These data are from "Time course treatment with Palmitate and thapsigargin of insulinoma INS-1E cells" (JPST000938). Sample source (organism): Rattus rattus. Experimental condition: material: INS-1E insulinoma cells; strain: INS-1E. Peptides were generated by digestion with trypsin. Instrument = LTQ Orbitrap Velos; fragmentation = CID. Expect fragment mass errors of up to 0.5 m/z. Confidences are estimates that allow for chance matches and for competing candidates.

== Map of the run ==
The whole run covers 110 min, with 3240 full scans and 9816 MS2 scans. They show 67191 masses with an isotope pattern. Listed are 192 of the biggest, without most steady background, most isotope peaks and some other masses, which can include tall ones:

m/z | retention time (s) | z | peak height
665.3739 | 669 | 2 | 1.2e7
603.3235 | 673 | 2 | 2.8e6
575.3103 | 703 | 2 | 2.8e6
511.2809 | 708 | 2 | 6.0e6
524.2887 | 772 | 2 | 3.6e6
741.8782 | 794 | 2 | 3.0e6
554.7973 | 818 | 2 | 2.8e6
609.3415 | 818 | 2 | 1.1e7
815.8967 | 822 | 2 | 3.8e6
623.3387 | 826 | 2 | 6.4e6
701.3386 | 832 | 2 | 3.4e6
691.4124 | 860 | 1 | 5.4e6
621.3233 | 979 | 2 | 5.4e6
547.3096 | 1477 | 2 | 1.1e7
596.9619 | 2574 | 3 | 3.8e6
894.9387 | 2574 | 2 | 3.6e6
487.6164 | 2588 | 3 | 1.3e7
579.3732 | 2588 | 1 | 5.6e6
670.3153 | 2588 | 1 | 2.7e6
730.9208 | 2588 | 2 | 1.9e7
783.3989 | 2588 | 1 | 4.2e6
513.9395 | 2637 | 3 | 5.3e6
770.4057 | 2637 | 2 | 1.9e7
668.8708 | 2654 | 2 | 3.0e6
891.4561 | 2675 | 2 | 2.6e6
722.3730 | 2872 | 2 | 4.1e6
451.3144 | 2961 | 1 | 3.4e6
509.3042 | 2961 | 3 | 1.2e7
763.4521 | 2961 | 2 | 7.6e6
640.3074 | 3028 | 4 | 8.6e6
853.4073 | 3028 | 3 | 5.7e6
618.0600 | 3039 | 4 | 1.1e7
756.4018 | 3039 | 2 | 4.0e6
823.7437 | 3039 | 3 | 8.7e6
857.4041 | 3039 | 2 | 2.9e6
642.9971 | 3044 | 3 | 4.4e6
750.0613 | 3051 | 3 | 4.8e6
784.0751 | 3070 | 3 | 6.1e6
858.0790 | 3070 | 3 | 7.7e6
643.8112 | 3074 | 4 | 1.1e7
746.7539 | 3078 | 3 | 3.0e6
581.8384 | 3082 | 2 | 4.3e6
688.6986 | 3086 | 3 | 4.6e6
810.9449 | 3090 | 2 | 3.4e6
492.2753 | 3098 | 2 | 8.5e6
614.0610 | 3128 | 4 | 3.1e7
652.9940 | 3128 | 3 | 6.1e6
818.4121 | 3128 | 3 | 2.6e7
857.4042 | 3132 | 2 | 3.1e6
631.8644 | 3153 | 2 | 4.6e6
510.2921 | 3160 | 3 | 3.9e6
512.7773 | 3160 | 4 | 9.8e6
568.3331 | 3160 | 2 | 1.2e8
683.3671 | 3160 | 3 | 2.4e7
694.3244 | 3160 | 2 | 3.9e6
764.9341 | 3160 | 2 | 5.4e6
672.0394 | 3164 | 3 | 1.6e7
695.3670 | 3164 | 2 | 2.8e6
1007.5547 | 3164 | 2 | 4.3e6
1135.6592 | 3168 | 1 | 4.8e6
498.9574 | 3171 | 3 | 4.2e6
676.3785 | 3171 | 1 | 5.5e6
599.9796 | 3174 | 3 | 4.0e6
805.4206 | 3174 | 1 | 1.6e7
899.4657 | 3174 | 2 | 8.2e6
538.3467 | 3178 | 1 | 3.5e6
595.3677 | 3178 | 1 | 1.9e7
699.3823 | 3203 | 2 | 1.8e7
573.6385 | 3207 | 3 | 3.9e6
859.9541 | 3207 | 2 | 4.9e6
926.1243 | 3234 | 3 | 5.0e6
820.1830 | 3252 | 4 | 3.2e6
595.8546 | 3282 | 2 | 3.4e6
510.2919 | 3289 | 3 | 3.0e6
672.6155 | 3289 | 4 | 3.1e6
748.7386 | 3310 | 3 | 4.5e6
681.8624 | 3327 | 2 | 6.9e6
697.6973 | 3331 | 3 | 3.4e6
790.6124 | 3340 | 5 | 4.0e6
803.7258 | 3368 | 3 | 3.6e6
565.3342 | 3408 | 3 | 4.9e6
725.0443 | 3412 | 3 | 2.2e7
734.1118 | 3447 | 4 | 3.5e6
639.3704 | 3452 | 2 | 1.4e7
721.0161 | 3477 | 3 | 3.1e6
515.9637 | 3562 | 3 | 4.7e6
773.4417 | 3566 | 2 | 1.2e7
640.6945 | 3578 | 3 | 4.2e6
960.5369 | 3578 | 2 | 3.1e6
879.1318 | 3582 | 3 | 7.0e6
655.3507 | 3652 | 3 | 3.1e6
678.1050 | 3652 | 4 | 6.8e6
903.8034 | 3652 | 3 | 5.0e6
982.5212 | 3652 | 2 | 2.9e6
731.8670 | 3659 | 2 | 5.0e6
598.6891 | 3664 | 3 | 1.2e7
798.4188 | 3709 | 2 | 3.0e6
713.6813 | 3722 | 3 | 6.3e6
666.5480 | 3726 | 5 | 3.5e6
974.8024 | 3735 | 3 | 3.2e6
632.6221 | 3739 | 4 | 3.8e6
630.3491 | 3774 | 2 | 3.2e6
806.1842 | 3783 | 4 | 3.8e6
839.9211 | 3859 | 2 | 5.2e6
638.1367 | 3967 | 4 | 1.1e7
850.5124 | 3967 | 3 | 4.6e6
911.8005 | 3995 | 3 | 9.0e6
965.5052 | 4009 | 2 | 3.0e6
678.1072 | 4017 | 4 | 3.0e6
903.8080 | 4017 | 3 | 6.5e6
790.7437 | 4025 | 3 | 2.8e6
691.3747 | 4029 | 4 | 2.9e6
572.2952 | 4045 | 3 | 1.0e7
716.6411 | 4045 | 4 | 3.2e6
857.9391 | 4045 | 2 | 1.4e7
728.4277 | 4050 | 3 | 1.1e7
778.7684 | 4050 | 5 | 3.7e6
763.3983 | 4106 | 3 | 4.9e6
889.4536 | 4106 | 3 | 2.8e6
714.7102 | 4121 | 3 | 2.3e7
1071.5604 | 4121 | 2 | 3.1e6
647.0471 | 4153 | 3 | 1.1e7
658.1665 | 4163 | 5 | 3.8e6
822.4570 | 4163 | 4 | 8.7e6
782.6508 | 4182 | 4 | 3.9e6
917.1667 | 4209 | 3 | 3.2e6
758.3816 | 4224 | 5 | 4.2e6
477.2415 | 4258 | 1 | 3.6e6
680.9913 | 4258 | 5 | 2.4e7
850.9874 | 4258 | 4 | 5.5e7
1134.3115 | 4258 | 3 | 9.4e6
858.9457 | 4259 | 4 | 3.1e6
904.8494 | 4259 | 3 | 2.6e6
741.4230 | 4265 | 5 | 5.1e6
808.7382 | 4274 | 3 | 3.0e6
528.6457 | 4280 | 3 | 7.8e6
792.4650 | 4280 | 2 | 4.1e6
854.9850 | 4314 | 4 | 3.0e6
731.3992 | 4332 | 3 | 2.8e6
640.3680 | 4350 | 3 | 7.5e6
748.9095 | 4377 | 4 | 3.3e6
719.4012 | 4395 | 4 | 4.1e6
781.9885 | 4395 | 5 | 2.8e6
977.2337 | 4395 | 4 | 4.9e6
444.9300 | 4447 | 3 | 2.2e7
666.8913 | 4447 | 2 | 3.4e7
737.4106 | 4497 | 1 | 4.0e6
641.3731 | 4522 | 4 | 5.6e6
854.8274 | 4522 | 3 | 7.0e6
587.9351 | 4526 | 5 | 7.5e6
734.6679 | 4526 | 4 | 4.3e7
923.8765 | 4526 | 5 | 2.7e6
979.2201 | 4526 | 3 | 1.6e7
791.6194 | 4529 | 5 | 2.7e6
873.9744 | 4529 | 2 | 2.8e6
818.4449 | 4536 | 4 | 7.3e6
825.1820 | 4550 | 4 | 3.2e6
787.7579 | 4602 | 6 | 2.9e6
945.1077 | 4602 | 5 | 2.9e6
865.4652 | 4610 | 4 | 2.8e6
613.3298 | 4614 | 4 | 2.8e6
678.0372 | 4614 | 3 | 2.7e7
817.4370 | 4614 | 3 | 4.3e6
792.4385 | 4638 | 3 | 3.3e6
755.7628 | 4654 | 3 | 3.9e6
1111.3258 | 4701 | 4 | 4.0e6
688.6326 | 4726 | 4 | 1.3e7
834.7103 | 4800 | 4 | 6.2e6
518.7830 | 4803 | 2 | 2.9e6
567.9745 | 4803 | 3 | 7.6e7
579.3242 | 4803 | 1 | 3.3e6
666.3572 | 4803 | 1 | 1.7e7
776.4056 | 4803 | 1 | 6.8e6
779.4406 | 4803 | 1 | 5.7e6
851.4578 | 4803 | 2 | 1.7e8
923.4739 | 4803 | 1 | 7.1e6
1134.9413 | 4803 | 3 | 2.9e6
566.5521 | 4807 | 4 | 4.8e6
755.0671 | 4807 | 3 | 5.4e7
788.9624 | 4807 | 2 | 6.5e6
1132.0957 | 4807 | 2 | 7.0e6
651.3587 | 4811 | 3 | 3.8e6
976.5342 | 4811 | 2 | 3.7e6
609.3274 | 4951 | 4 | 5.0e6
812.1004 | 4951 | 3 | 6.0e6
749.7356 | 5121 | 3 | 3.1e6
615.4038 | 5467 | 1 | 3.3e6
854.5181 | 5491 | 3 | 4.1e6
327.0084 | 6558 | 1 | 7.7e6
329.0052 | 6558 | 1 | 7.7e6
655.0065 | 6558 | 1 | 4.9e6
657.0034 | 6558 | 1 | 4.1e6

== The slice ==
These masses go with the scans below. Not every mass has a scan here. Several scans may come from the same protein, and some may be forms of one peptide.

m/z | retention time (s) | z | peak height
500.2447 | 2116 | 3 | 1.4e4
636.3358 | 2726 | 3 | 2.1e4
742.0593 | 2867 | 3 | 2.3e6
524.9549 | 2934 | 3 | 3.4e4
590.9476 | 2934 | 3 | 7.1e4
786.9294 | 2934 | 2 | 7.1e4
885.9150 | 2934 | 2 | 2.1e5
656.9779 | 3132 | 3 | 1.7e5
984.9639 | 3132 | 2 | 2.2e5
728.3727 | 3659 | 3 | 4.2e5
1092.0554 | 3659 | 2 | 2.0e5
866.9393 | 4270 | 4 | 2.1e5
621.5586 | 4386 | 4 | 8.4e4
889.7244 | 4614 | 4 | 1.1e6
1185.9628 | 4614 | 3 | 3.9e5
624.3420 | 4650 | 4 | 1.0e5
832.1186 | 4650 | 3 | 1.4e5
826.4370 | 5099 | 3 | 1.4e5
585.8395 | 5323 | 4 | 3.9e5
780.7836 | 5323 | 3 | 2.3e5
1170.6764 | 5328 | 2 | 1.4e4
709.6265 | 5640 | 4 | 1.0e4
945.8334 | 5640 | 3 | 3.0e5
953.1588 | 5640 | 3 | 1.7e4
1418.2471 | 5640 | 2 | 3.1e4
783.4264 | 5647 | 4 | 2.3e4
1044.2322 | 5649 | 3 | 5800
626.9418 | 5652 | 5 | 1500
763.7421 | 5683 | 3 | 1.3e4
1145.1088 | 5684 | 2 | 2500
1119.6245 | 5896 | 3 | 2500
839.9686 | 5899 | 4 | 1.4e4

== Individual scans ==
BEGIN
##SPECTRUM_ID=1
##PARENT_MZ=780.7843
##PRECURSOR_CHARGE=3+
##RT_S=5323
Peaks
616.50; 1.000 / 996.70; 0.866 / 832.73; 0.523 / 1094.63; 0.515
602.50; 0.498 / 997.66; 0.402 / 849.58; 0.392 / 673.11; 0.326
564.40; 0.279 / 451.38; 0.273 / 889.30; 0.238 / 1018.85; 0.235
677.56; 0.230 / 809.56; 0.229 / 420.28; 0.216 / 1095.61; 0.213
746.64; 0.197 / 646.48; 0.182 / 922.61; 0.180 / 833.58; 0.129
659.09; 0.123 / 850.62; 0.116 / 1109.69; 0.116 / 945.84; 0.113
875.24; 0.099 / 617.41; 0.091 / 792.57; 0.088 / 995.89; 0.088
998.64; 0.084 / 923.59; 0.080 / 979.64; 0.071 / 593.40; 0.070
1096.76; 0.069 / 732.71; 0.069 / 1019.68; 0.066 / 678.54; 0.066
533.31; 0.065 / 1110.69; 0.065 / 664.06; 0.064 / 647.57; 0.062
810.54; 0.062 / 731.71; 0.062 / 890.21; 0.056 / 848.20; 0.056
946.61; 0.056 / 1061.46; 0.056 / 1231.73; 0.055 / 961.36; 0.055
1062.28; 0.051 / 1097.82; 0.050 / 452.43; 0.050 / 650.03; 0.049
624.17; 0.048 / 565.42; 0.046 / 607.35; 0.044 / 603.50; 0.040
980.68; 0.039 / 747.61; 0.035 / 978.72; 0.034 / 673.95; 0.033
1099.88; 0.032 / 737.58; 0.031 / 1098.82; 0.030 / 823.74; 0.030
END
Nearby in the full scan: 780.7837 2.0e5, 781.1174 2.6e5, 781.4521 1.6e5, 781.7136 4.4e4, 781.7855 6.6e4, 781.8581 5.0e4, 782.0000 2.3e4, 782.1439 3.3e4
Suggested sequence: (+304.21)-DILYIGDHIFGDILK(+304.21) - near certain, 99%
Protein: Cytosolic purine 5'-nucleotidase (Nt5c2, D3ZMY7, Rattus norvegicus)
Peaks accounted for: 420.28 [b1], 451.38 [y1], 452.43 [y1+i], 533.31 [b2], 564.40 [y2], 565.42 [y2+i], 616.50 [b8^2], 624.17 [y8^2], 646.48 [b3], 647.57 [b3+i], 673.11 [b9^2], 677.56 [y3], 678.54 [y3+i], 746.64 [b10^2], 792.57 [y4], 809.56 [b4], 810.54 [b4+i], 832.73 [b12^2], 848.20 [y12^2], 849.58 [y5], 850.62 [y5+i], 889.30 [b13^2], 922.61 [b5], 923.59 [b5+i], 945.84 [b14^2], 978.72 [y6-18], 996.70 [y6], 997.66 [y6+i], 1094.63 [b7], 1095.61 [b7+i], 1109.69 [y7], 1110.69 [y7+i], 1231.73 [b8]

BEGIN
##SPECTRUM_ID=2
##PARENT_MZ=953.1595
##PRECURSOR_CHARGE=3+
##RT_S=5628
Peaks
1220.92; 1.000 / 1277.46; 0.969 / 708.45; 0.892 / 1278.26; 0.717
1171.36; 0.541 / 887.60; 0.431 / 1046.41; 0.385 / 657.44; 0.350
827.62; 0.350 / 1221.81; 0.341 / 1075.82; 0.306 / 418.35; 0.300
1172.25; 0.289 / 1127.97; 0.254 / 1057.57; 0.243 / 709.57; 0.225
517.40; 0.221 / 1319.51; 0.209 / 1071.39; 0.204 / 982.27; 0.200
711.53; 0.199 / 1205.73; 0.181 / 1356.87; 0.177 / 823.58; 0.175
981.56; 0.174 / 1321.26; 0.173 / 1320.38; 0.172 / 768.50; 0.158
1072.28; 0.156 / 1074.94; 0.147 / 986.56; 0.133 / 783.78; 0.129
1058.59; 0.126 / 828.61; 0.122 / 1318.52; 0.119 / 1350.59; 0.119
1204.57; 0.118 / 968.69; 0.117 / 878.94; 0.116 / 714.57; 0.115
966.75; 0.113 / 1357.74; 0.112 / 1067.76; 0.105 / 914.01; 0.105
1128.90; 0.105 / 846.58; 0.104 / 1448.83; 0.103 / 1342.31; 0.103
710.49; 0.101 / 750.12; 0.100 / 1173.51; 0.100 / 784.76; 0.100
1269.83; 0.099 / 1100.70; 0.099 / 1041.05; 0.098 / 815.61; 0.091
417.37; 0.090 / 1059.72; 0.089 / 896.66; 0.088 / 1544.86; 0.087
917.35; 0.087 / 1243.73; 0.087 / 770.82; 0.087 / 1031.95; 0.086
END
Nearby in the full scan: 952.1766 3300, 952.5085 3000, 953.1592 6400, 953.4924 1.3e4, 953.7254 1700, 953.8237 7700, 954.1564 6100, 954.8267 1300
Suggested sequence: (+304.21)-LVSIGYPQELLNFAYDSTFPTR with a sodium ion in place of a proton (+21.982 Da); the site is not settled - very likely, 90%
Protein: Cytosolic purine 5'-nucleotidase (Nt5c2, D3ZMY7, Rattus norvegicus)
Peaks accounted for: 418.35 [b1], 517.40 [b2], 657.44 [b9^2], 708.45 [y6], 709.57 [y6+i], 770.82 [b11^2], 823.58 [y7], 827.62 [b12^2], 986.56 [y8], 1057.57 [y9], 1058.59 [y9+i], 1071.39 [y18^2], 1075.82 [b16^2], 1171.36 [y20^2], 1204.57 [y10], 1220.92 [y21^2], 1342.31 [b21^2], 1544.86 [y13]

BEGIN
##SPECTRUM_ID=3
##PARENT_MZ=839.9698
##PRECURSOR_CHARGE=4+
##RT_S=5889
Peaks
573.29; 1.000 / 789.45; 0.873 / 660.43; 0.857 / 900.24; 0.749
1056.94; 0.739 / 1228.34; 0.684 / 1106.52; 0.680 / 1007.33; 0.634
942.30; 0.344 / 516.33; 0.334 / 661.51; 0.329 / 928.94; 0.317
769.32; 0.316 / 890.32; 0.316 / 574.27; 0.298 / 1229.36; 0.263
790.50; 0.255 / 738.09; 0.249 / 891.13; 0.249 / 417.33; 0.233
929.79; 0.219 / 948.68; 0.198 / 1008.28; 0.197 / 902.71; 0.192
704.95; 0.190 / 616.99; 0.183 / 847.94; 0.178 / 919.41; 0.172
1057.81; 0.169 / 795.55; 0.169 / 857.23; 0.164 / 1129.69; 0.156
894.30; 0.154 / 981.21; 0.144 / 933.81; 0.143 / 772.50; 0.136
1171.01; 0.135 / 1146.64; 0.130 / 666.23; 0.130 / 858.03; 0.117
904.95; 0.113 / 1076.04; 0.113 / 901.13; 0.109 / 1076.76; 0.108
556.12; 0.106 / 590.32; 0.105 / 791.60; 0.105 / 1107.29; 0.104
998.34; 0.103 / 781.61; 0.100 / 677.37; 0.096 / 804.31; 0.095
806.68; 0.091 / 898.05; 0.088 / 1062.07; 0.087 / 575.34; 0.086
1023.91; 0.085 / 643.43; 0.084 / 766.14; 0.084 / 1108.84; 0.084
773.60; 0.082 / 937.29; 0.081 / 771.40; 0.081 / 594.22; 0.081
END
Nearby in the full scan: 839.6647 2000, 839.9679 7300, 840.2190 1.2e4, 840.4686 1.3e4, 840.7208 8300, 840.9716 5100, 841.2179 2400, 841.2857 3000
Suggested sequence: (+304.21)-TFEIPVIK(+304.21)IESFVVEDIESGVQNR - near certain, 99%
Protein: RNA helicase (Rig1, A0A8I6GKW7, Rattus norvegicus)
Peaks accounted for: 417.33 [y3], 516.33 [y4], 573.29 [y5], 574.27 [y5+i], 660.43 [y6], 661.51 [y6+i], 769.32 [b8^2], 771.40 [y7-18], 789.45 [y7], 790.50 [y7+i], 795.55 [b4], 890.32 [b10^2], 933.81 [b11^2], 998.34 [b12-18^2], 1007.33 [b12^2], 1056.94 [b13^2], 1076.76 [a7], 1106.52 [b14^2], 1146.64 [y10], 1171.01 [b15^2], 1228.34 [b16^2]

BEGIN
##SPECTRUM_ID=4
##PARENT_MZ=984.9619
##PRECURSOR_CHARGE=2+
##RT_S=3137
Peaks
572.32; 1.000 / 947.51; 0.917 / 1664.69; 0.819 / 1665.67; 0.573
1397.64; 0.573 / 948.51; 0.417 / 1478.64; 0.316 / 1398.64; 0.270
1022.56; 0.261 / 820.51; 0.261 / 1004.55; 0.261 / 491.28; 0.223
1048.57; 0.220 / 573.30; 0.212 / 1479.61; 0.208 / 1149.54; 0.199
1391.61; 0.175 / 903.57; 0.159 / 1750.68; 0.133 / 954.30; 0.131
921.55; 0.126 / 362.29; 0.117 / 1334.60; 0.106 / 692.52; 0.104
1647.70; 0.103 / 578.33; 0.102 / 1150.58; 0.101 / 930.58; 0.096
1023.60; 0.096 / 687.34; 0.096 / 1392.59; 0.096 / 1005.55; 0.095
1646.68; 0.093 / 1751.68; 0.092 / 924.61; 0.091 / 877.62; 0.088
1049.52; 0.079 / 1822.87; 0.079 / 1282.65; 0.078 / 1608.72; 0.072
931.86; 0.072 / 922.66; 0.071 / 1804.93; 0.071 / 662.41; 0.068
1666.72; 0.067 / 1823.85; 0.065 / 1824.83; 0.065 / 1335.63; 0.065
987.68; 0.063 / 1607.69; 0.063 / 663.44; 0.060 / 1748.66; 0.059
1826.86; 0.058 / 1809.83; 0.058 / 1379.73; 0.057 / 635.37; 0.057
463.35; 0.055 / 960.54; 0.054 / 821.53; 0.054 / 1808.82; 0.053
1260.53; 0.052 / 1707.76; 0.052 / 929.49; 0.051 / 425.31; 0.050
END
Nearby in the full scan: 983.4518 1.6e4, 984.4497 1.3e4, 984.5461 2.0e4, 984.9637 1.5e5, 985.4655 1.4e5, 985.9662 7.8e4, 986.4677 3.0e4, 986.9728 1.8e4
Suggested sequence: (+304.21)-GESGGQTTPYDFYSR - near certain, 99%
Protein: Phenazine biosynthesis-like domain-containing protein (Pbld, Q68G31, Rattus norvegicus)
Peaks accounted for: 362.29 [b1], 425.31 [y3], 463.35 [a2], 491.28 [b2], 572.32 [y4], 573.30 [y4+i], 578.33 [b3], 635.37 [b4], 687.34 [y5], 692.52 [b5], 820.51 [b6], 821.53 [b6+i], 903.57 [b7-18], 921.55 [b7], 922.66 [b7+i], 929.49 [y7-18], 947.51 [y7], 948.51 [y7+i], 1004.55 [b8-18], 1022.56 [b8], 1023.60 [b8+i], 1048.57 [y8], 1049.52 [y8+i], 1149.54 [y9], 1150.58 [y9+i], 1260.53 [y10-17], 1282.65 [b10], 1334.60 [y11], 1335.63 [y11+i], 1379.73 [b11-18], 1391.61 [y12], 1392.59 [y12+i], 1397.64 [b11], 1398.64 [b11+i], 1478.64 [y13], 1479.61 [y13+i], 1607.69 [y14], 1608.72 [y14+i], 1707.76 [b13]

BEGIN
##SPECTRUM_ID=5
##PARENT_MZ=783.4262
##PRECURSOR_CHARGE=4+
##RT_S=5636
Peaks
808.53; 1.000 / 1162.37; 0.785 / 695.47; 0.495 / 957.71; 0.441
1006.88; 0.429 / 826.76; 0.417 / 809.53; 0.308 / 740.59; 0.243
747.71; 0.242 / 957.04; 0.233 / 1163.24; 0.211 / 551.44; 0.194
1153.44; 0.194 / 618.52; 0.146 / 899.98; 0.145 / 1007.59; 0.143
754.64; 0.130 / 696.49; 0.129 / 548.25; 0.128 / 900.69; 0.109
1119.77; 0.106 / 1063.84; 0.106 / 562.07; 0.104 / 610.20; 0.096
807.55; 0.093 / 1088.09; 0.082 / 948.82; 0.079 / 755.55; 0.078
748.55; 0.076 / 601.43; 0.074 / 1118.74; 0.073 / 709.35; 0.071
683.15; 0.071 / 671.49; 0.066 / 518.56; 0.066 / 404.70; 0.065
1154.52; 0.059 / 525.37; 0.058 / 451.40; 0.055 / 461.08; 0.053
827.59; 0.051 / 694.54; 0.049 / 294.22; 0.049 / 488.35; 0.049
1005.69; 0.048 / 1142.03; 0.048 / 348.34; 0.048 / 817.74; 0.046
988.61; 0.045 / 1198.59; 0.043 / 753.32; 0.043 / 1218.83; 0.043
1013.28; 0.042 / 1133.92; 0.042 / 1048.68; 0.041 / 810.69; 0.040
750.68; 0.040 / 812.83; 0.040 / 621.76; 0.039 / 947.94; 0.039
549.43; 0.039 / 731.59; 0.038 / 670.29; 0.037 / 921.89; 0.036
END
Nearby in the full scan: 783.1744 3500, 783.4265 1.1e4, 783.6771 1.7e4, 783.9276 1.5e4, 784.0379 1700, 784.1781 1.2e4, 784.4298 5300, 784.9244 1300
Suggested sequence: (+304.21)-ENFIPTIVNFSAEEISDAIREK(+304.21) - near certain, 99%
Protein: Cytoplasmic dynein 1 heavy chain 1 (Dync1h1, P38650, Rattus norvegicus)
Peaks accounted for: 451.40 [y1], 548.25 [b2], 549.43 [b2+i], 551.44 [y12^3 or b7-18^2], 562.07 [y7^2], 618.52 [y8^2], 695.47 [b3], 696.49 [b3+i], 740.59 [b10^2], 747.71 [y10^2], 808.53 [b4], 809.53 [b4+i], 826.76 [y12^2], 899.98 [y13^2 or y21^3], 957.04 [y14^2], 988.61 [b6-18], 1006.88 [y15^2], 1048.68 [b16^2], 1119.77 [b7], 1153.44 [y18-18^2], 1162.37 [y18^2]

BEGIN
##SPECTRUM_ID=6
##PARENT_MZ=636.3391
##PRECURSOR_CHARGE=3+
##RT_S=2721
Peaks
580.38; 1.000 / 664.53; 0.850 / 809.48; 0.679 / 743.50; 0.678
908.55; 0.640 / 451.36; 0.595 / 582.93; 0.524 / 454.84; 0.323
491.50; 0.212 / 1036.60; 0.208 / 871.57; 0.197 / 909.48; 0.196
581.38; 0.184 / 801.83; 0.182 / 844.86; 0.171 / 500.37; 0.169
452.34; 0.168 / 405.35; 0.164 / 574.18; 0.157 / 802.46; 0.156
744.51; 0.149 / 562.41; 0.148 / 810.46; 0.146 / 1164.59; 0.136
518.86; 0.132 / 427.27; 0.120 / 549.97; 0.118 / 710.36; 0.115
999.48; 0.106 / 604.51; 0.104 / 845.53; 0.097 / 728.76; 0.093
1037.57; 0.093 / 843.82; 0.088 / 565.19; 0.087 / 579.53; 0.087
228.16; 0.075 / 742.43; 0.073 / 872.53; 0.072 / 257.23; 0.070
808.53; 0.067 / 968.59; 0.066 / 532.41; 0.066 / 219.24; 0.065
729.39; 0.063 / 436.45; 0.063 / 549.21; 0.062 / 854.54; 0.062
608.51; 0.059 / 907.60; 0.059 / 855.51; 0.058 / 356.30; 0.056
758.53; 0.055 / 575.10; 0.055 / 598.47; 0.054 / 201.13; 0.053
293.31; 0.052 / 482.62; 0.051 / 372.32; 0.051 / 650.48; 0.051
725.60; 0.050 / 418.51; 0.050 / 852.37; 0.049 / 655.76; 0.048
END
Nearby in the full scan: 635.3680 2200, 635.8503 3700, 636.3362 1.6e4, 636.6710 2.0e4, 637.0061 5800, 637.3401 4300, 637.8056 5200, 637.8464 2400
Suggested sequence: (+304.21)-M(+15.99)EEVVQQYEK(+304.21) - near certain, 99%
Protein: Kinesin family member 20B (Kif20b, A0A8I6AFD4, Rattus norvegicus)
Peaks accounted for: 372.32 [y3^2], 405.35 [b4^2], 436.45 [y4^2], 451.36 [y1], 454.84 [b5^2], 491.50 [y5-18^2], 500.37 [y5^2], 518.86 [b6^2], 549.97 [y6^2], 562.41 [y2-18], 580.38 [y2], 582.93 [b7^2], 710.36 [b3], 728.76 [y9^2 or b9^2], 743.50 [y3], 744.51 [y3+i], 809.48 [b4], 810.46 [b4+i], 854.54 [y4-17], 871.57 [y4], 872.53 [y4+i], 908.55 [b5], 909.48 [b5+i], 999.48 [y5], 1036.60 [b6], 1037.57 [b6+i], 1164.59 [b7]

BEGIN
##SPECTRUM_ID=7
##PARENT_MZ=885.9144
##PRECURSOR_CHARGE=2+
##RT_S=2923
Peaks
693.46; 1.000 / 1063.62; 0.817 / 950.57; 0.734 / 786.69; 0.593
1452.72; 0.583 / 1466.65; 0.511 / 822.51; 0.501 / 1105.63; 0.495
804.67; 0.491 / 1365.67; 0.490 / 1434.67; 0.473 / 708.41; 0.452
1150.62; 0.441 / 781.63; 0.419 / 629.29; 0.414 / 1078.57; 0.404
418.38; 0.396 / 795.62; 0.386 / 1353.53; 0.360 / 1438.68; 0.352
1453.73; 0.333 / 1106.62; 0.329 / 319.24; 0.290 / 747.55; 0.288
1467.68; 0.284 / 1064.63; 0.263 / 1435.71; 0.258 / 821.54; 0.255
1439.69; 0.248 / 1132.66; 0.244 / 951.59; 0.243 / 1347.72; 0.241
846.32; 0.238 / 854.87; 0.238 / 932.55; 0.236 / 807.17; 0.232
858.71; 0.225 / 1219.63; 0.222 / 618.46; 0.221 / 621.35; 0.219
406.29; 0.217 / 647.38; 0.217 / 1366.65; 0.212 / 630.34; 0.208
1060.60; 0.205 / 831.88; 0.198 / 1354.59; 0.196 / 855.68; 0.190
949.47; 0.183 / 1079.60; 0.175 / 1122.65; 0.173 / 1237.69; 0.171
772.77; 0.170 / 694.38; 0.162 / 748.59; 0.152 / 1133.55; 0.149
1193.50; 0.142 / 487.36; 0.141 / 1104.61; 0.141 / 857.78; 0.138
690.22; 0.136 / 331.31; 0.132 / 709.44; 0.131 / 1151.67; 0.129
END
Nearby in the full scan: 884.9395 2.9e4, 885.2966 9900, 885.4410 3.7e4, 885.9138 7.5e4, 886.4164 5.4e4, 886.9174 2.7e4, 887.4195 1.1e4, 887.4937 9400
Suggested sequence: (+304.21)-LC(+57.02)DEQLSSQSHY - near certain, 99%
Protein: Cytoplasmic dynein 1 heavy chain 1 (Dync1h1, P38650, Rattus norvegicus)
Peaks accounted for: 319.24 [y2], 406.29 [y3], 418.38 [b1], 621.35 [y5], 693.46 [b3], 694.38 [b3+i], 708.41 [y6], 709.44 [y6+i], 795.62 [b11^2], 821.54 [y7], 822.51 [b4], 932.55 [b5-18], 949.47 [y8], 950.57 [b5], 951.59 [b5+i], 1063.62 [b6], 1064.63 [b6+i], 1078.57 [y9], 1079.60 [y9+i], 1122.65 [a7], 1132.66 [b7-18], 1133.55 [b7-18+i], 1150.62 [b7], 1151.67 [b7+i], 1193.50 [y10], 1219.63 [b8-18], 1237.69 [b8], 1347.72 [b9-18], 1353.53 [y11], 1354.59 [y11+i], 1365.67 [b9], 1366.65 [b9+i], 1452.72 [b10], 1453.73 [b10+i]

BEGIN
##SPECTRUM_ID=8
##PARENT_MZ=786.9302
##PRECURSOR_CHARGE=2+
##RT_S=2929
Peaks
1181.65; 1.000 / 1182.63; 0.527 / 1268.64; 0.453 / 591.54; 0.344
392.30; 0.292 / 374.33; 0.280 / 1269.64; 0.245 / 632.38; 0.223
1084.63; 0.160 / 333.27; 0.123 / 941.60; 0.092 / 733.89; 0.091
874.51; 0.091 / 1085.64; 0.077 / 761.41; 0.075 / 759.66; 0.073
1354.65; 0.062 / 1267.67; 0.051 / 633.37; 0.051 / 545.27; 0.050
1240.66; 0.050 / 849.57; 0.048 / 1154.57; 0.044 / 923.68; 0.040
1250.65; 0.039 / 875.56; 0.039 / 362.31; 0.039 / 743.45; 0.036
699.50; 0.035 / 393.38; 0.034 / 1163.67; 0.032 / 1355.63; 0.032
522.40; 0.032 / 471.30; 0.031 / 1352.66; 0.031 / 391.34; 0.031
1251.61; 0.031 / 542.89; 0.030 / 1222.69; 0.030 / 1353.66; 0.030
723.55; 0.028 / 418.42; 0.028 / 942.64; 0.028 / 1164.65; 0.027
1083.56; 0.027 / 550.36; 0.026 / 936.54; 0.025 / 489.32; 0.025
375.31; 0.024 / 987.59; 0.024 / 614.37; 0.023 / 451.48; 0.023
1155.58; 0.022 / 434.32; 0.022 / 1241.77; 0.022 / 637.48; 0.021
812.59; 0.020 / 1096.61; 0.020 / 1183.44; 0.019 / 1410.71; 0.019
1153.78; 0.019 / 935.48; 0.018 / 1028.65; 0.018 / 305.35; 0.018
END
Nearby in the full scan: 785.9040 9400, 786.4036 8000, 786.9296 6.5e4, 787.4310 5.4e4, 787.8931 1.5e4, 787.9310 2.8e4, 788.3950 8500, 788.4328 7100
Suggested sequence: (+304.21)-SPPLLESPDASR - near certain, 99%
Protein: Sorting nexin-17 (Snx17, Q6AYS6, Rattus norvegicus)
Peaks accounted for: 333.27 [y3], 392.30 [b1], 393.38 [b1+i], 471.30 [b2-18], 489.32 [b2], 542.89 [y10^2], 545.27 [y5], 591.54 [y11^2], 614.37 [y6-18], 632.38 [y6], 633.37 [y6+i], 699.50 [b4], 743.45 [y7-18], 761.41 [y7], 812.59 [b5], 874.51 [y8], 875.56 [y8+i], 923.68 [b6-18], 941.60 [b6], 942.64 [b6+i], 987.59 [y9], 1028.65 [b7], 1084.63 [y10], 1085.64 [y10+i], 1163.67 [y11-18], 1181.65 [y11], 1182.63 [y11+i], 1222.69 [b9-18], 1240.66 [b9], 1241.77 [b9+i]

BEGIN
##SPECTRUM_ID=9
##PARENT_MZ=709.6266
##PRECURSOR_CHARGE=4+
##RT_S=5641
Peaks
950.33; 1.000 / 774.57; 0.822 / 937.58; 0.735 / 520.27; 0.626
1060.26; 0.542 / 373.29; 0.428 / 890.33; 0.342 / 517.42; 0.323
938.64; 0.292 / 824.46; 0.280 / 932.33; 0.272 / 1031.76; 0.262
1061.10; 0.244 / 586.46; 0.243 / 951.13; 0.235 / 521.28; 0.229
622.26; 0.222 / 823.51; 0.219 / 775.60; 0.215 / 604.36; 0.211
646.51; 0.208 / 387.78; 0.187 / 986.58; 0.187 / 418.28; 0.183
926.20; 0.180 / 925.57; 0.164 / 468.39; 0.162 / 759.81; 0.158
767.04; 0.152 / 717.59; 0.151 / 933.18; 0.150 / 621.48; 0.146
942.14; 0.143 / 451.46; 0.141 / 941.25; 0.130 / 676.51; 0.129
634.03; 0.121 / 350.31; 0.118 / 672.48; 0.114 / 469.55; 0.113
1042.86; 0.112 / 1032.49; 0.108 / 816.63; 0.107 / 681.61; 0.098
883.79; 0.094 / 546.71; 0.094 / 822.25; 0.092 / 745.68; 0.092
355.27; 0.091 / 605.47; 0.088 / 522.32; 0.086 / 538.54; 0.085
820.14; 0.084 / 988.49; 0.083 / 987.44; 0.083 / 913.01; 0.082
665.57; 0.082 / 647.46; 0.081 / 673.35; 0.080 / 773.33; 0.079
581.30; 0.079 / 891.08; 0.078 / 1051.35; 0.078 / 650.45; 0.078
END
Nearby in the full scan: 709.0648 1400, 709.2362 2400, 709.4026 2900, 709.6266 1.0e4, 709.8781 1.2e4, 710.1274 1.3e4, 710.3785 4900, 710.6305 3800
Compared with scan 2, this peptide measures about 21.98 Da lighter. The peaks in common include that scan's b1, b2, y7 and y8. Shifted by that mass, divided by the ion's charge: scan 2's b11^2 to 759.81, b12^2 to 816.63, y18^2 to 1060.26.
Suggested sequence: (+304.21)-LVSIGYPQELLNFAYDSTFPTR - near certain, 99%
Protein: Cytosolic purine 5'-nucleotidase (Nt5c2, D3ZMY7, Rattus norvegicus)
Peaks accounted for: 373.29 [y3], 418.28 [b1], 517.42 [b2], 520.27 [y4], 521.28 [y4+i], 586.46 [b3-18], 604.36 [b3 or y5-17], 621.48 [y5], 717.59 [b4], 759.81 [b11^2], 773.33 [y13^2], 774.57 [b5], 775.60 [b5+i], 816.63 [b12^2], 823.51 [y7], 890.33 [b13^2], 925.57 [b14^2], 937.58 [b6], 938.64 [b6+i], 950.33 [y16^2], 986.58 [y8], 987.44 [y8+i], 1031.76 [y17^2], 1051.35 [y18-18^2], 1060.26 [y18^2]

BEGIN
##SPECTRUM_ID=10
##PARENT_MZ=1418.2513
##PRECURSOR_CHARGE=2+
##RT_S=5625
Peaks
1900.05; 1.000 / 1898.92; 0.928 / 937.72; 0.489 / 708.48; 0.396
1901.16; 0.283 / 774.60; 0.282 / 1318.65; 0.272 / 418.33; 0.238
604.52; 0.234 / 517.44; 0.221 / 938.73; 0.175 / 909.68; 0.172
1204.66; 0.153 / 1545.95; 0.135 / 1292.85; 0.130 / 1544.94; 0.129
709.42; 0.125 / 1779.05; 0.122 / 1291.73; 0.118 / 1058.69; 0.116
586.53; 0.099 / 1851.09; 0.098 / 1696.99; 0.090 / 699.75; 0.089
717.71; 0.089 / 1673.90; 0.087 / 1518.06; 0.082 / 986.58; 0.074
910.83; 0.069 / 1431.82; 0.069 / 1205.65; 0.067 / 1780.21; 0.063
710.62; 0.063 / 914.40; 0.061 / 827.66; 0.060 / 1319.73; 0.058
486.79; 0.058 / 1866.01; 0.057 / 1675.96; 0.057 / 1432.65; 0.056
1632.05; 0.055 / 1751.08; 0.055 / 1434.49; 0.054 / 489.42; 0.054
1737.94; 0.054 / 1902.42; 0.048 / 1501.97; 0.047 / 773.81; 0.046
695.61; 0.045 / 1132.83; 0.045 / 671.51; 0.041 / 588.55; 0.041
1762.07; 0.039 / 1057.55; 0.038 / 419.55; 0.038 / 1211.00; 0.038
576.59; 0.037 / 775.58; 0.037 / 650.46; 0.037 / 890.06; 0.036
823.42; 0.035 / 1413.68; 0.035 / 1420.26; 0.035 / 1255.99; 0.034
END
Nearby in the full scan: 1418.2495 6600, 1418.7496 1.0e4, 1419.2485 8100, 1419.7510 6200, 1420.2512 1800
The same neutral mass as scan 9, at another charge and at about the same time. The peaks in common include scan 9's b1, b2, b4, b5, b6, y7 and y8.
Suggested sequence: (+304.21)-LVSIGYPQELLNFAYDSTFPTR - near certain, 99%
Protein: Cytosolic purine 5'-nucleotidase (Nt5c2, D3ZMY7, Rattus norvegicus)
Peaks accounted for: 418.33 [b1], 489.42 [a2], 517.44 [b2], 576.59 [a3], 586.53 [b3-18], 604.52 [b3], 708.48 [y6], 709.42 [y6+i], 717.71 [b4], 774.60 [b5], 775.58 [b5+i], 823.42 [y7], 909.68 [a6], 937.72 [b6], 938.73 [b6+i], 986.58 [y8], 1057.55 [y9], 1204.66 [y10], 1205.65 [y10+i], 1291.73 [b9], 1318.65 [y11], 1319.73 [y11+i], 1413.68 [y12-18], 1431.82 [y12], 1432.65 [y12+i], 1518.06 [b11], 1544.94 [y13], 1545.95 [y13+i], 1632.05 [b12], 1673.90 [y14], 1751.08 [a13], 1762.07 [b13-17], 1779.05 [b13], 1780.21 [b13+i], 1898.92 [y16], 1900.05 [y16+i]

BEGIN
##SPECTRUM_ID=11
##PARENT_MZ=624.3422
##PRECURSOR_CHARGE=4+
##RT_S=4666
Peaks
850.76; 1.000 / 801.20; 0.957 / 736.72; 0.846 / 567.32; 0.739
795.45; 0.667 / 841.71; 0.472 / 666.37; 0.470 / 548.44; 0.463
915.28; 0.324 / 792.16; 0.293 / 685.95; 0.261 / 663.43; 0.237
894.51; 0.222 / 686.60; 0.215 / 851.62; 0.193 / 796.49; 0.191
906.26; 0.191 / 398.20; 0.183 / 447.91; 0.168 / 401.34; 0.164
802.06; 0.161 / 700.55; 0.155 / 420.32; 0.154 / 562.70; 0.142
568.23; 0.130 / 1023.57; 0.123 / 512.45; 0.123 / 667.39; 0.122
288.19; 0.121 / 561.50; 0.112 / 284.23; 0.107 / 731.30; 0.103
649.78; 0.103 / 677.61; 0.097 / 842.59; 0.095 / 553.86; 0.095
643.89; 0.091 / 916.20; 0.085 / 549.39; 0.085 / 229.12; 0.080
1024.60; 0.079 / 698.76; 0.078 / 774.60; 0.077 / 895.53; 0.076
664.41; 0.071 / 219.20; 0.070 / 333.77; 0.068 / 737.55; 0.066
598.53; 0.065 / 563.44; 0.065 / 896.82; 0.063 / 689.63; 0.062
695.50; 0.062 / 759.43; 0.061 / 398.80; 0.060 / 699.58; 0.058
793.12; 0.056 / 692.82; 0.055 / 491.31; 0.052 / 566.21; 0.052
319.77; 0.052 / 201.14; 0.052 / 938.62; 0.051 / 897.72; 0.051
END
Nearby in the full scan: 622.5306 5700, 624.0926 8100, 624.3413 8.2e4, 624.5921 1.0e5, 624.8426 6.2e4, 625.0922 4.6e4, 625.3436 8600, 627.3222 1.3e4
Suggested sequence: (+304.21)-DM(+15.99)VEVETQFK(+304.21)DFLLR - near certain, 99%
Protein: Endoplasmic reticulum aminopeptidase 1 (Erap1, Q9JJ22, Rattus norvegicus)
Peaks accounted for: 201.14 [y3^2], 284.23 [b2^2], 288.19 [y2], 401.34 [y3], 420.32 [b1], 447.91 [b5^2], 512.45 [b6^2], 548.44 [y4], 549.39 [y4+i], 553.86 [b7-18^2], 562.70 [b7^2], 567.32 [b2], 568.23 [b2+i], 663.43 [y5], 664.41 [y5+i], 666.37 [b3], 667.39 [b3+i], 685.95 [y8^2], 700.55 [b9^2], 736.72 [y9^2], 792.16 [y10-18^2], 795.45 [b4], 796.49 [b4+i], 801.20 [y10^2], 841.71 [y11-18^2], 850.76 [y11^2], 894.51 [b5], 895.53 [b5+i], 915.28 [y12^2], 1023.57 [b6], 1024.60 [b6+i]

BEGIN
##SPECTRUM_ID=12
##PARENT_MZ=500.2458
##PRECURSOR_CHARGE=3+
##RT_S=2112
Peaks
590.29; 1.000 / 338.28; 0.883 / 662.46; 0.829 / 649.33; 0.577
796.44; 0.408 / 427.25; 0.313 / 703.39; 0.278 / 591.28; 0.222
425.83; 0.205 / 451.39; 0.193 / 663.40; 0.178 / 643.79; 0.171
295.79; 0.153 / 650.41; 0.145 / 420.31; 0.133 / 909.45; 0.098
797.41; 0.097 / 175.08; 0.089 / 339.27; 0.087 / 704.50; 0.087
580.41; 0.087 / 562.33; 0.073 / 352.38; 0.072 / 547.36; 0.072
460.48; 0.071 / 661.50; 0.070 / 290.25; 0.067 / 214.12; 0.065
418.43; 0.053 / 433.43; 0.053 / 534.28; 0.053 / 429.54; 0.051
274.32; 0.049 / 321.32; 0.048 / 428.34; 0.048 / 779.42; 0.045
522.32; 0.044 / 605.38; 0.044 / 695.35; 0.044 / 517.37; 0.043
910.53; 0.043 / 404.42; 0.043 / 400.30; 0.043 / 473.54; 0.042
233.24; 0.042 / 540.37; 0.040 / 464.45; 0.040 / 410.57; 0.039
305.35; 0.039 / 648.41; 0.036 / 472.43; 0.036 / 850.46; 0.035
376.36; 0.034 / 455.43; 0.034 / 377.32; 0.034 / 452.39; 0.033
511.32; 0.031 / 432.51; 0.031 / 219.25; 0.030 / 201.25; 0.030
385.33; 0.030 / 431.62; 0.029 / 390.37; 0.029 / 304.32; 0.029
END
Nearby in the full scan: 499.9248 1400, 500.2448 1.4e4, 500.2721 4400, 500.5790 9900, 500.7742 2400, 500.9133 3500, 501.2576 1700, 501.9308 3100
Suggested sequence: (+304.21)-DNDFIYHDR - near certain, 99%
Protein: Programmed cell death 6-interacting protein (Pdcd6ip, Q9QZA2, Rattus norvegicus)
Peaks accounted for: 175.08 [y1], 290.25 [y2], 295.79 [y4^2], 352.38 [y5^2], 420.31 [b1], 425.83 [y6^2], 427.25 [y3], 428.34 [y3+i], 534.28 [b2], 540.37 [y8^2], 590.29 [y4], 591.28 [y4+i], 605.38 [b7^2], 649.33 [b3], 650.41 [b3+i], 703.39 [y5], 704.50 [y5+i], 779.42 [b4-17], 796.44 [b4], 797.41 [b4+i], 850.46 [y6], 909.45 [b5], 910.53 [b5+i]

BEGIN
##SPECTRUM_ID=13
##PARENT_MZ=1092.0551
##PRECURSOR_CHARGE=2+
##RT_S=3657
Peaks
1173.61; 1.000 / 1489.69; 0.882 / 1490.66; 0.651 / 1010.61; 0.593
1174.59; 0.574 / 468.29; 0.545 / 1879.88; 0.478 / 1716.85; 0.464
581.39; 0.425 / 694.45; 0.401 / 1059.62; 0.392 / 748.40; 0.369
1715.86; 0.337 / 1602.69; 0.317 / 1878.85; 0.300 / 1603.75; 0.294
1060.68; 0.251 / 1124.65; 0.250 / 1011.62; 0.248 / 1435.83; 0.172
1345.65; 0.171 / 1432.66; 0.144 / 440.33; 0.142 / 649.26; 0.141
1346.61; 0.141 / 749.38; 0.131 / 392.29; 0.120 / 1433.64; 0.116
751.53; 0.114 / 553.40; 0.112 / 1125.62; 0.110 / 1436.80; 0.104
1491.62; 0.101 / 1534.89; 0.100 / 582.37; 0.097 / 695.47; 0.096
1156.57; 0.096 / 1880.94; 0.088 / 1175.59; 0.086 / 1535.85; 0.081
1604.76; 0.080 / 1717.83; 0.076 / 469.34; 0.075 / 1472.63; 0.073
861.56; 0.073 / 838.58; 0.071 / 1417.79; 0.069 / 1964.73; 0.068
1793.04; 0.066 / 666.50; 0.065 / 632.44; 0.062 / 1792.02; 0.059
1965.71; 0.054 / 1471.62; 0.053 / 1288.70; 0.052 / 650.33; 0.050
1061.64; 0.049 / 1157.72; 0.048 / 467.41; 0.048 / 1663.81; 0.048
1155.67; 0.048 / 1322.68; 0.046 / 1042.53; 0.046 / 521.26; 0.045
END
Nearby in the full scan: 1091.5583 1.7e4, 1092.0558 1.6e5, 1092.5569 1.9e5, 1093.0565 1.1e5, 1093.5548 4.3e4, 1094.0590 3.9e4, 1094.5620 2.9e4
Suggested sequence: (+304.21)-YLIGSGDNPTIVQEGC(+57.02)R - near certain, 99%
Protein: Ankyrin repeat and LEM domain-containing protein 2 (Ankle2, Q7TP65, Rattus norvegicus)
Peaks accounted for: 392.29 [y3], 440.33 [a1], 468.29 [b1], 469.34 [b1+i], 521.26 [y4], 553.40 [a2], 581.39 [b2], 582.37 [b2+i], 649.26 [y5], 650.33 [y5+i], 666.50 [a3], 694.45 [b3], 695.47 [b3+i], 748.40 [y6], 749.38 [y6+i], 751.53 [b4], 838.58 [b5], 861.56 [y7], 1010.61 [b7], 1011.62 [b7+i], 1042.53 [y9-17], 1059.62 [y9], 1060.68 [y9+i], 1124.65 [b8], 1125.62 [b8+i], 1155.67 [y10-18], 1156.57 [y10-17], 1157.72 [y10-17+i], 1173.61 [y10], 1174.59 [y10+i], 1288.70 [y11], 1322.68 [b10], 1345.65 [y12], 1346.61 [y12+i], 1417.79 [b11-18], 1432.66 [y13], 1433.64 [y13+i], 1435.83 [b11], 1436.80 [b11+i], 1471.62 [y14-18], 1472.63 [y14-17], 1489.69 [y14], 1490.66 [y14+i], 1534.89 [b12], 1535.85 [b12+i], 1602.69 [y15], 1603.75 [y15+i], 1715.86 [y16], 1792.02 [b14], 1793.04 [b14+i]

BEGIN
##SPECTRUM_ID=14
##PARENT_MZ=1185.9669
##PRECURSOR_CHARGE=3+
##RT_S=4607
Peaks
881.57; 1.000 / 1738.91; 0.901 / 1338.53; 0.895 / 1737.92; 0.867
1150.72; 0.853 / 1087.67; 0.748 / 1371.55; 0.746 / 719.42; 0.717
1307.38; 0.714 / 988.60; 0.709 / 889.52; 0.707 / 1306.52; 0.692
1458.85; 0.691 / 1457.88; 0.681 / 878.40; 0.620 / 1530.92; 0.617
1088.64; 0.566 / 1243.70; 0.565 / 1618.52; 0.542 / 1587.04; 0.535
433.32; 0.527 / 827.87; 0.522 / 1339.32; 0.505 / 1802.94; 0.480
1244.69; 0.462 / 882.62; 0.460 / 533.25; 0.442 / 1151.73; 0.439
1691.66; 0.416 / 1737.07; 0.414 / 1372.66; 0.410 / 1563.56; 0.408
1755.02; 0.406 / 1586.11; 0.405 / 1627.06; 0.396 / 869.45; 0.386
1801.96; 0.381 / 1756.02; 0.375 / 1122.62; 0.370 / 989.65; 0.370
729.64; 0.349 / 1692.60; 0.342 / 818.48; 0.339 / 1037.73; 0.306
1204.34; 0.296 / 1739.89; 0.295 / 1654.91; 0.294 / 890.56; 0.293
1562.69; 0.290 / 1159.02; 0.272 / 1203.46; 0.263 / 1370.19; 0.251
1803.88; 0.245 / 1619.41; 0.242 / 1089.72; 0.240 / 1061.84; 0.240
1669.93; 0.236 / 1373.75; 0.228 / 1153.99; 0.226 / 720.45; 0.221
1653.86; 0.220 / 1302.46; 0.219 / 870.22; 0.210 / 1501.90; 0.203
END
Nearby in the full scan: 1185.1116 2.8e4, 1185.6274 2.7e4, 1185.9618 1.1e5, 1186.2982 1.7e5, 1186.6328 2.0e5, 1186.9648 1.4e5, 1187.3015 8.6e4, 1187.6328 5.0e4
Suggested sequence: (+304.21)-QGLYDRLPPLPVTPGM(+15.99)EGAGVVVAVGEGVSDR - near certain, 99%
Protein: Synaptic vesicle membrane protein VAT-1 homolog (Vat1, Q3MIE4, Rattus norvegicus)
Peaks accounted for: 433.32 [b1], 533.25 [y5], 719.42 [y7], 720.45 [y7+i], 729.64 [b10^2], 818.48 [y8], 881.57 [b5], 882.62 [b5+i], 889.52 [y9], 890.56 [y9+i], 988.60 [y10], 989.65 [y10+i], 1037.73 [b6], 1087.67 [y11], 1088.64 [y11+i], 1150.72 [b7], 1151.73 [b7+i], 1203.46 [y25^2], 1243.70 [y13], 1244.69 [y13+i], 1338.53 [y27^2], 1370.19 [b24^2], 1457.88 [b10], 1458.85 [b10+i], 1562.69 [y31^2], 1691.66 [b31^2], 1737.07 [b13-18], 1755.02 [b13], 1756.02 [b13+i], 1801.96 [y19], 1802.94 [y19+i]

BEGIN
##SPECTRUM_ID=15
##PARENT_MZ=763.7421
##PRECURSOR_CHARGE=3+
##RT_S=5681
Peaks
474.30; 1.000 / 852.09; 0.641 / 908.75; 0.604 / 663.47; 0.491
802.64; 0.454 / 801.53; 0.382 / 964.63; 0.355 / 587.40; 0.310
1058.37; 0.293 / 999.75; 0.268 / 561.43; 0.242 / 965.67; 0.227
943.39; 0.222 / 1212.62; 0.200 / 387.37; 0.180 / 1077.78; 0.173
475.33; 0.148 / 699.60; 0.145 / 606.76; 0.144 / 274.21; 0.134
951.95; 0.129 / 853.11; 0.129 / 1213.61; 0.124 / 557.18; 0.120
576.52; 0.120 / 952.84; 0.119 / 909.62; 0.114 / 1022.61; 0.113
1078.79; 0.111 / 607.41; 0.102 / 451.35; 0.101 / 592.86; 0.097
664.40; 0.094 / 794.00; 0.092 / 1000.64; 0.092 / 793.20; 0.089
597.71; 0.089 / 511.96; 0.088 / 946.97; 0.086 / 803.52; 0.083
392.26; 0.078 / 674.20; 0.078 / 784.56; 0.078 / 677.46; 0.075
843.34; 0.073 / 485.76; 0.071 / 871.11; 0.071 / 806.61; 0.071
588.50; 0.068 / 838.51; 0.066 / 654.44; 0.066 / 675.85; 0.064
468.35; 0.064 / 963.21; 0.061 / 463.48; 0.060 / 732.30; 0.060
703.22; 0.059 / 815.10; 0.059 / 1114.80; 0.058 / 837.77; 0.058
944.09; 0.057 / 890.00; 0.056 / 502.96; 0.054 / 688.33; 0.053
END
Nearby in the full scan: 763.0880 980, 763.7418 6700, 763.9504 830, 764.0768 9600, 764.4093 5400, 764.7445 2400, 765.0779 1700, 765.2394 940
Suggested sequence: (+304.21)-SALTEM(+15.99)C(+57.02)VLYDVLSIVR - near certain, 99%
Protein: Mediator of RNA polymerase II transcription subunit 17 (Med17, D4ABU0, Rattus norvegicus)
Peaks accounted for: 274.21 [y2], 387.37 [y3], 392.26 [b1], 463.48 [b2], 474.30 [y4], 475.33 [y4+i], 576.52 [b3], 587.40 [y5], 588.50 [y5+i], 606.76 [b8^2], 654.44 [b9-18^2], 663.47 [b9^2], 677.46 [b4], 784.56 [y7-17], 801.53 [y7], 802.64 [b11^2], 806.61 [b5], 852.09 [b12^2], 908.75 [b13^2], 951.95 [b14^2], 964.63 [y8], 965.67 [y8+i], 999.75 [b15-18^2], 1058.37 [b16^2], 1077.78 [y9], 1078.79 [y9+i], 1212.62 [b8], 1213.61 [b8+i]

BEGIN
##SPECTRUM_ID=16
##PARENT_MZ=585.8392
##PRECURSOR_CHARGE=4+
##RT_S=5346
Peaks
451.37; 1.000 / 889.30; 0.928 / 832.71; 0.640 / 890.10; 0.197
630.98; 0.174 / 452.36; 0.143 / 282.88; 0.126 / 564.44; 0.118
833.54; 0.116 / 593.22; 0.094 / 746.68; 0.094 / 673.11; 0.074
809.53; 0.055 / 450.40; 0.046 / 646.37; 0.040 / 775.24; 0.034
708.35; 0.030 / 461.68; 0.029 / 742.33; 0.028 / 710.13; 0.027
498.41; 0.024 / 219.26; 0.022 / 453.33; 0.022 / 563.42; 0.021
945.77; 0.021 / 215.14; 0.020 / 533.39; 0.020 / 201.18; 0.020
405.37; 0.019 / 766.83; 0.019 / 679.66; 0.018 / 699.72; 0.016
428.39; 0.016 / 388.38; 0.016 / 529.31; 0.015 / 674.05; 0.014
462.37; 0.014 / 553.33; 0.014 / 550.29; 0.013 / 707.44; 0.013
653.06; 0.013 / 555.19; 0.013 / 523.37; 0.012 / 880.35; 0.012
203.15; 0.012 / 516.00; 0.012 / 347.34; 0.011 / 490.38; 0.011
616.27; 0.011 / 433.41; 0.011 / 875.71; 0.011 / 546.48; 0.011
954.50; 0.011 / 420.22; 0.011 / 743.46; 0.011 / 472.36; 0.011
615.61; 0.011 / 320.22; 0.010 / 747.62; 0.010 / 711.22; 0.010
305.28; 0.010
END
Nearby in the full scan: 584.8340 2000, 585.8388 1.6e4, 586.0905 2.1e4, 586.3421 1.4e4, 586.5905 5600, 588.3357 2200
Same neutral mass as scan 1, at another charge and at about the same time. Shared peaks include scan 1's b3, b4, b10^2, b12^2, b13^2, b14^2, y1 and y2.
Suggested sequence: (+304.21)-DILYIGDHIFGDILK(+304.21) - near certain, 99%
Protein: Cytosolic purine 5'-nucleotidase (Nt5c2, D3ZMY7, Rattus norvegicus)
Peaks accounted for: 282.88 [y2^2], 451.37 [y1], 452.36 [y1+i], 533.39 [b2], 564.44 [y2], 646.37 [b3], 710.13 [y10^2], 746.68 [b10^2], 775.24 [b11^2], 809.53 [b4], 832.71 [b12^2], 889.30 [b13^2], 945.77 [b14^2]

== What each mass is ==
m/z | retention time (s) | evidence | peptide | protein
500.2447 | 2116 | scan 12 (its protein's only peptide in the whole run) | (+304.21)-DNDFIYHDR | Pdcd6ip (rests on one peptide)
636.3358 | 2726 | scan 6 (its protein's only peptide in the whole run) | (+304.21)-M(+15.99)EEVVQQYEK(+304.21) | Kif20b (rests on one peptide)
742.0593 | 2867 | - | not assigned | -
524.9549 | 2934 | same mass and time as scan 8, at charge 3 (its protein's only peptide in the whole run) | (+304.21)-SPPLLESPDASR | Snx17 (rests on one peptide)
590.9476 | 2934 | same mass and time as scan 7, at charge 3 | (+304.21)-LC(+57.02)DEQLSSQSHY | Dync1h1
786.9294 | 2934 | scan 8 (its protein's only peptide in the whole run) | (+304.21)-SPPLLESPDASR | Snx17 (rests on one peptide)
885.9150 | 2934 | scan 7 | (+304.21)-LC(+57.02)DEQLSSQSHY | Dync1h1
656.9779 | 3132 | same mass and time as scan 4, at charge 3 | (+304.21)-GESGGQTTPYDFYSR | Pbld
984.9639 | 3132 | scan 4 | (+304.21)-GESGGQTTPYDFYSR | Pbld
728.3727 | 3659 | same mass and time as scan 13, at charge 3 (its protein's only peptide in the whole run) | (+304.21)-YLIGSGDNPTIVQEGC(+57.02)R | Ankle2 (rests on one peptide)
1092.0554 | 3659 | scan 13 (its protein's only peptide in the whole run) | (+304.21)-YLIGSGDNPTIVQEGC(+57.02)R | Ankle2 (rests on one peptide)
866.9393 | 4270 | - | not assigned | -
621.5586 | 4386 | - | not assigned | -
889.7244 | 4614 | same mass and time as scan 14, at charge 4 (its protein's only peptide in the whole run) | (+304.21)-QGLYDRLPPLPVTPGM(+15.99)EGAGVVVAVGEGVSDR | Vat1 (rests on one peptide)
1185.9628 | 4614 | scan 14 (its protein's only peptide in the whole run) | (+304.21)-QGLYDRLPPLPVTPGM(+15.99)EGAGVVVAVGEGVSDR | Vat1 (rests on one peptide)
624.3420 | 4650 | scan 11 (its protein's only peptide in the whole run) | (+304.21)-DM(+15.99)VEVETQFK(+304.21)DFLLR | Erap1 (rests on one peptide)
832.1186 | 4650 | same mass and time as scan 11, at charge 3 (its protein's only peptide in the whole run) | (+304.21)-DM(+15.99)VEVETQFK(+304.21)DFLLR | Erap1 (rests on one peptide)
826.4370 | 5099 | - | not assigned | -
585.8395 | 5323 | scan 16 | (+304.21)-DILYIGDHIFGDILK(+304.21) | Nt5c2
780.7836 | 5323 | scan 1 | (+304.21)-DILYIGDHIFGDILK(+304.21) | Nt5c2
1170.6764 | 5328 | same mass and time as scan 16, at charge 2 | (+304.21)-DILYIGDHIFGDILK(+304.21) | Nt5c2
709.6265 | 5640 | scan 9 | (+304.21)-LVSIGYPQELLNFAYDSTFPTR | Nt5c2
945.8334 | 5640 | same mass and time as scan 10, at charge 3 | (+304.21)-LVSIGYPQELLNFAYDSTFPTR | Nt5c2
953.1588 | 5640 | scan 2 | (+304.21)-LVSIGYPQELLNFAYDSTFPTR with a sodium ion in place of a proton (+21.982 Da); the site is not settled | Nt5c2
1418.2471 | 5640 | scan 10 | (+304.21)-LVSIGYPQELLNFAYDSTFPTR | Nt5c2
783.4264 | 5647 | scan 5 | (+304.21)-ENFIPTIVNFSAEEISDAIREK(+304.21) | Dync1h1
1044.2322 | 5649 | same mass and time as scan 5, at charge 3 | (+304.21)-ENFIPTIVNFSAEEISDAIREK(+304.21) | Dync1h1
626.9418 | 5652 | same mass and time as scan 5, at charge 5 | (+304.21)-ENFIPTIVNFSAEEISDAIREK(+304.21) | Dync1h1
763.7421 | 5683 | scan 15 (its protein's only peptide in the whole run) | (+304.21)-SALTEM(+15.99)C(+57.02)VLYDVLSIVR | Med17 (rests on one peptide)
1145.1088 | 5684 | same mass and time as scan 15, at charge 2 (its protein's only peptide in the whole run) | (+304.21)-SALTEM(+15.99)C(+57.02)VLYDVLSIVR | Med17 (rests on one peptide)
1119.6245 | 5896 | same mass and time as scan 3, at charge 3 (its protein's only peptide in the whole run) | (+304.21)-TFEIPVIK(+304.21)IESFVVEDIESGVQNR | Rig1 (rests on one peptide)
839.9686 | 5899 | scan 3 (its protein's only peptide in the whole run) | (+304.21)-TFEIPVIK(+304.21)IESFVVEDIESGVQNR | Rig1 (rests on one peptide)

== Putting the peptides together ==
- Scans 1, 2, 9, 10 and 16: 2 peptides of Cytosolic purine 5'-nucleotidase (Nt5c2, D3ZMY7, Rattus norvegicus). These scans cover residues 77-98 and 345-359 of its 560 residues.
- Scans 5 and 7: 2 peptides of Cytoplasmic dynein 1 heavy chain 1 (Dync1h1, P38650, Rattus norvegicus). These scans cover residues 2073-2084 and 3343-3364 of its 4644 residues.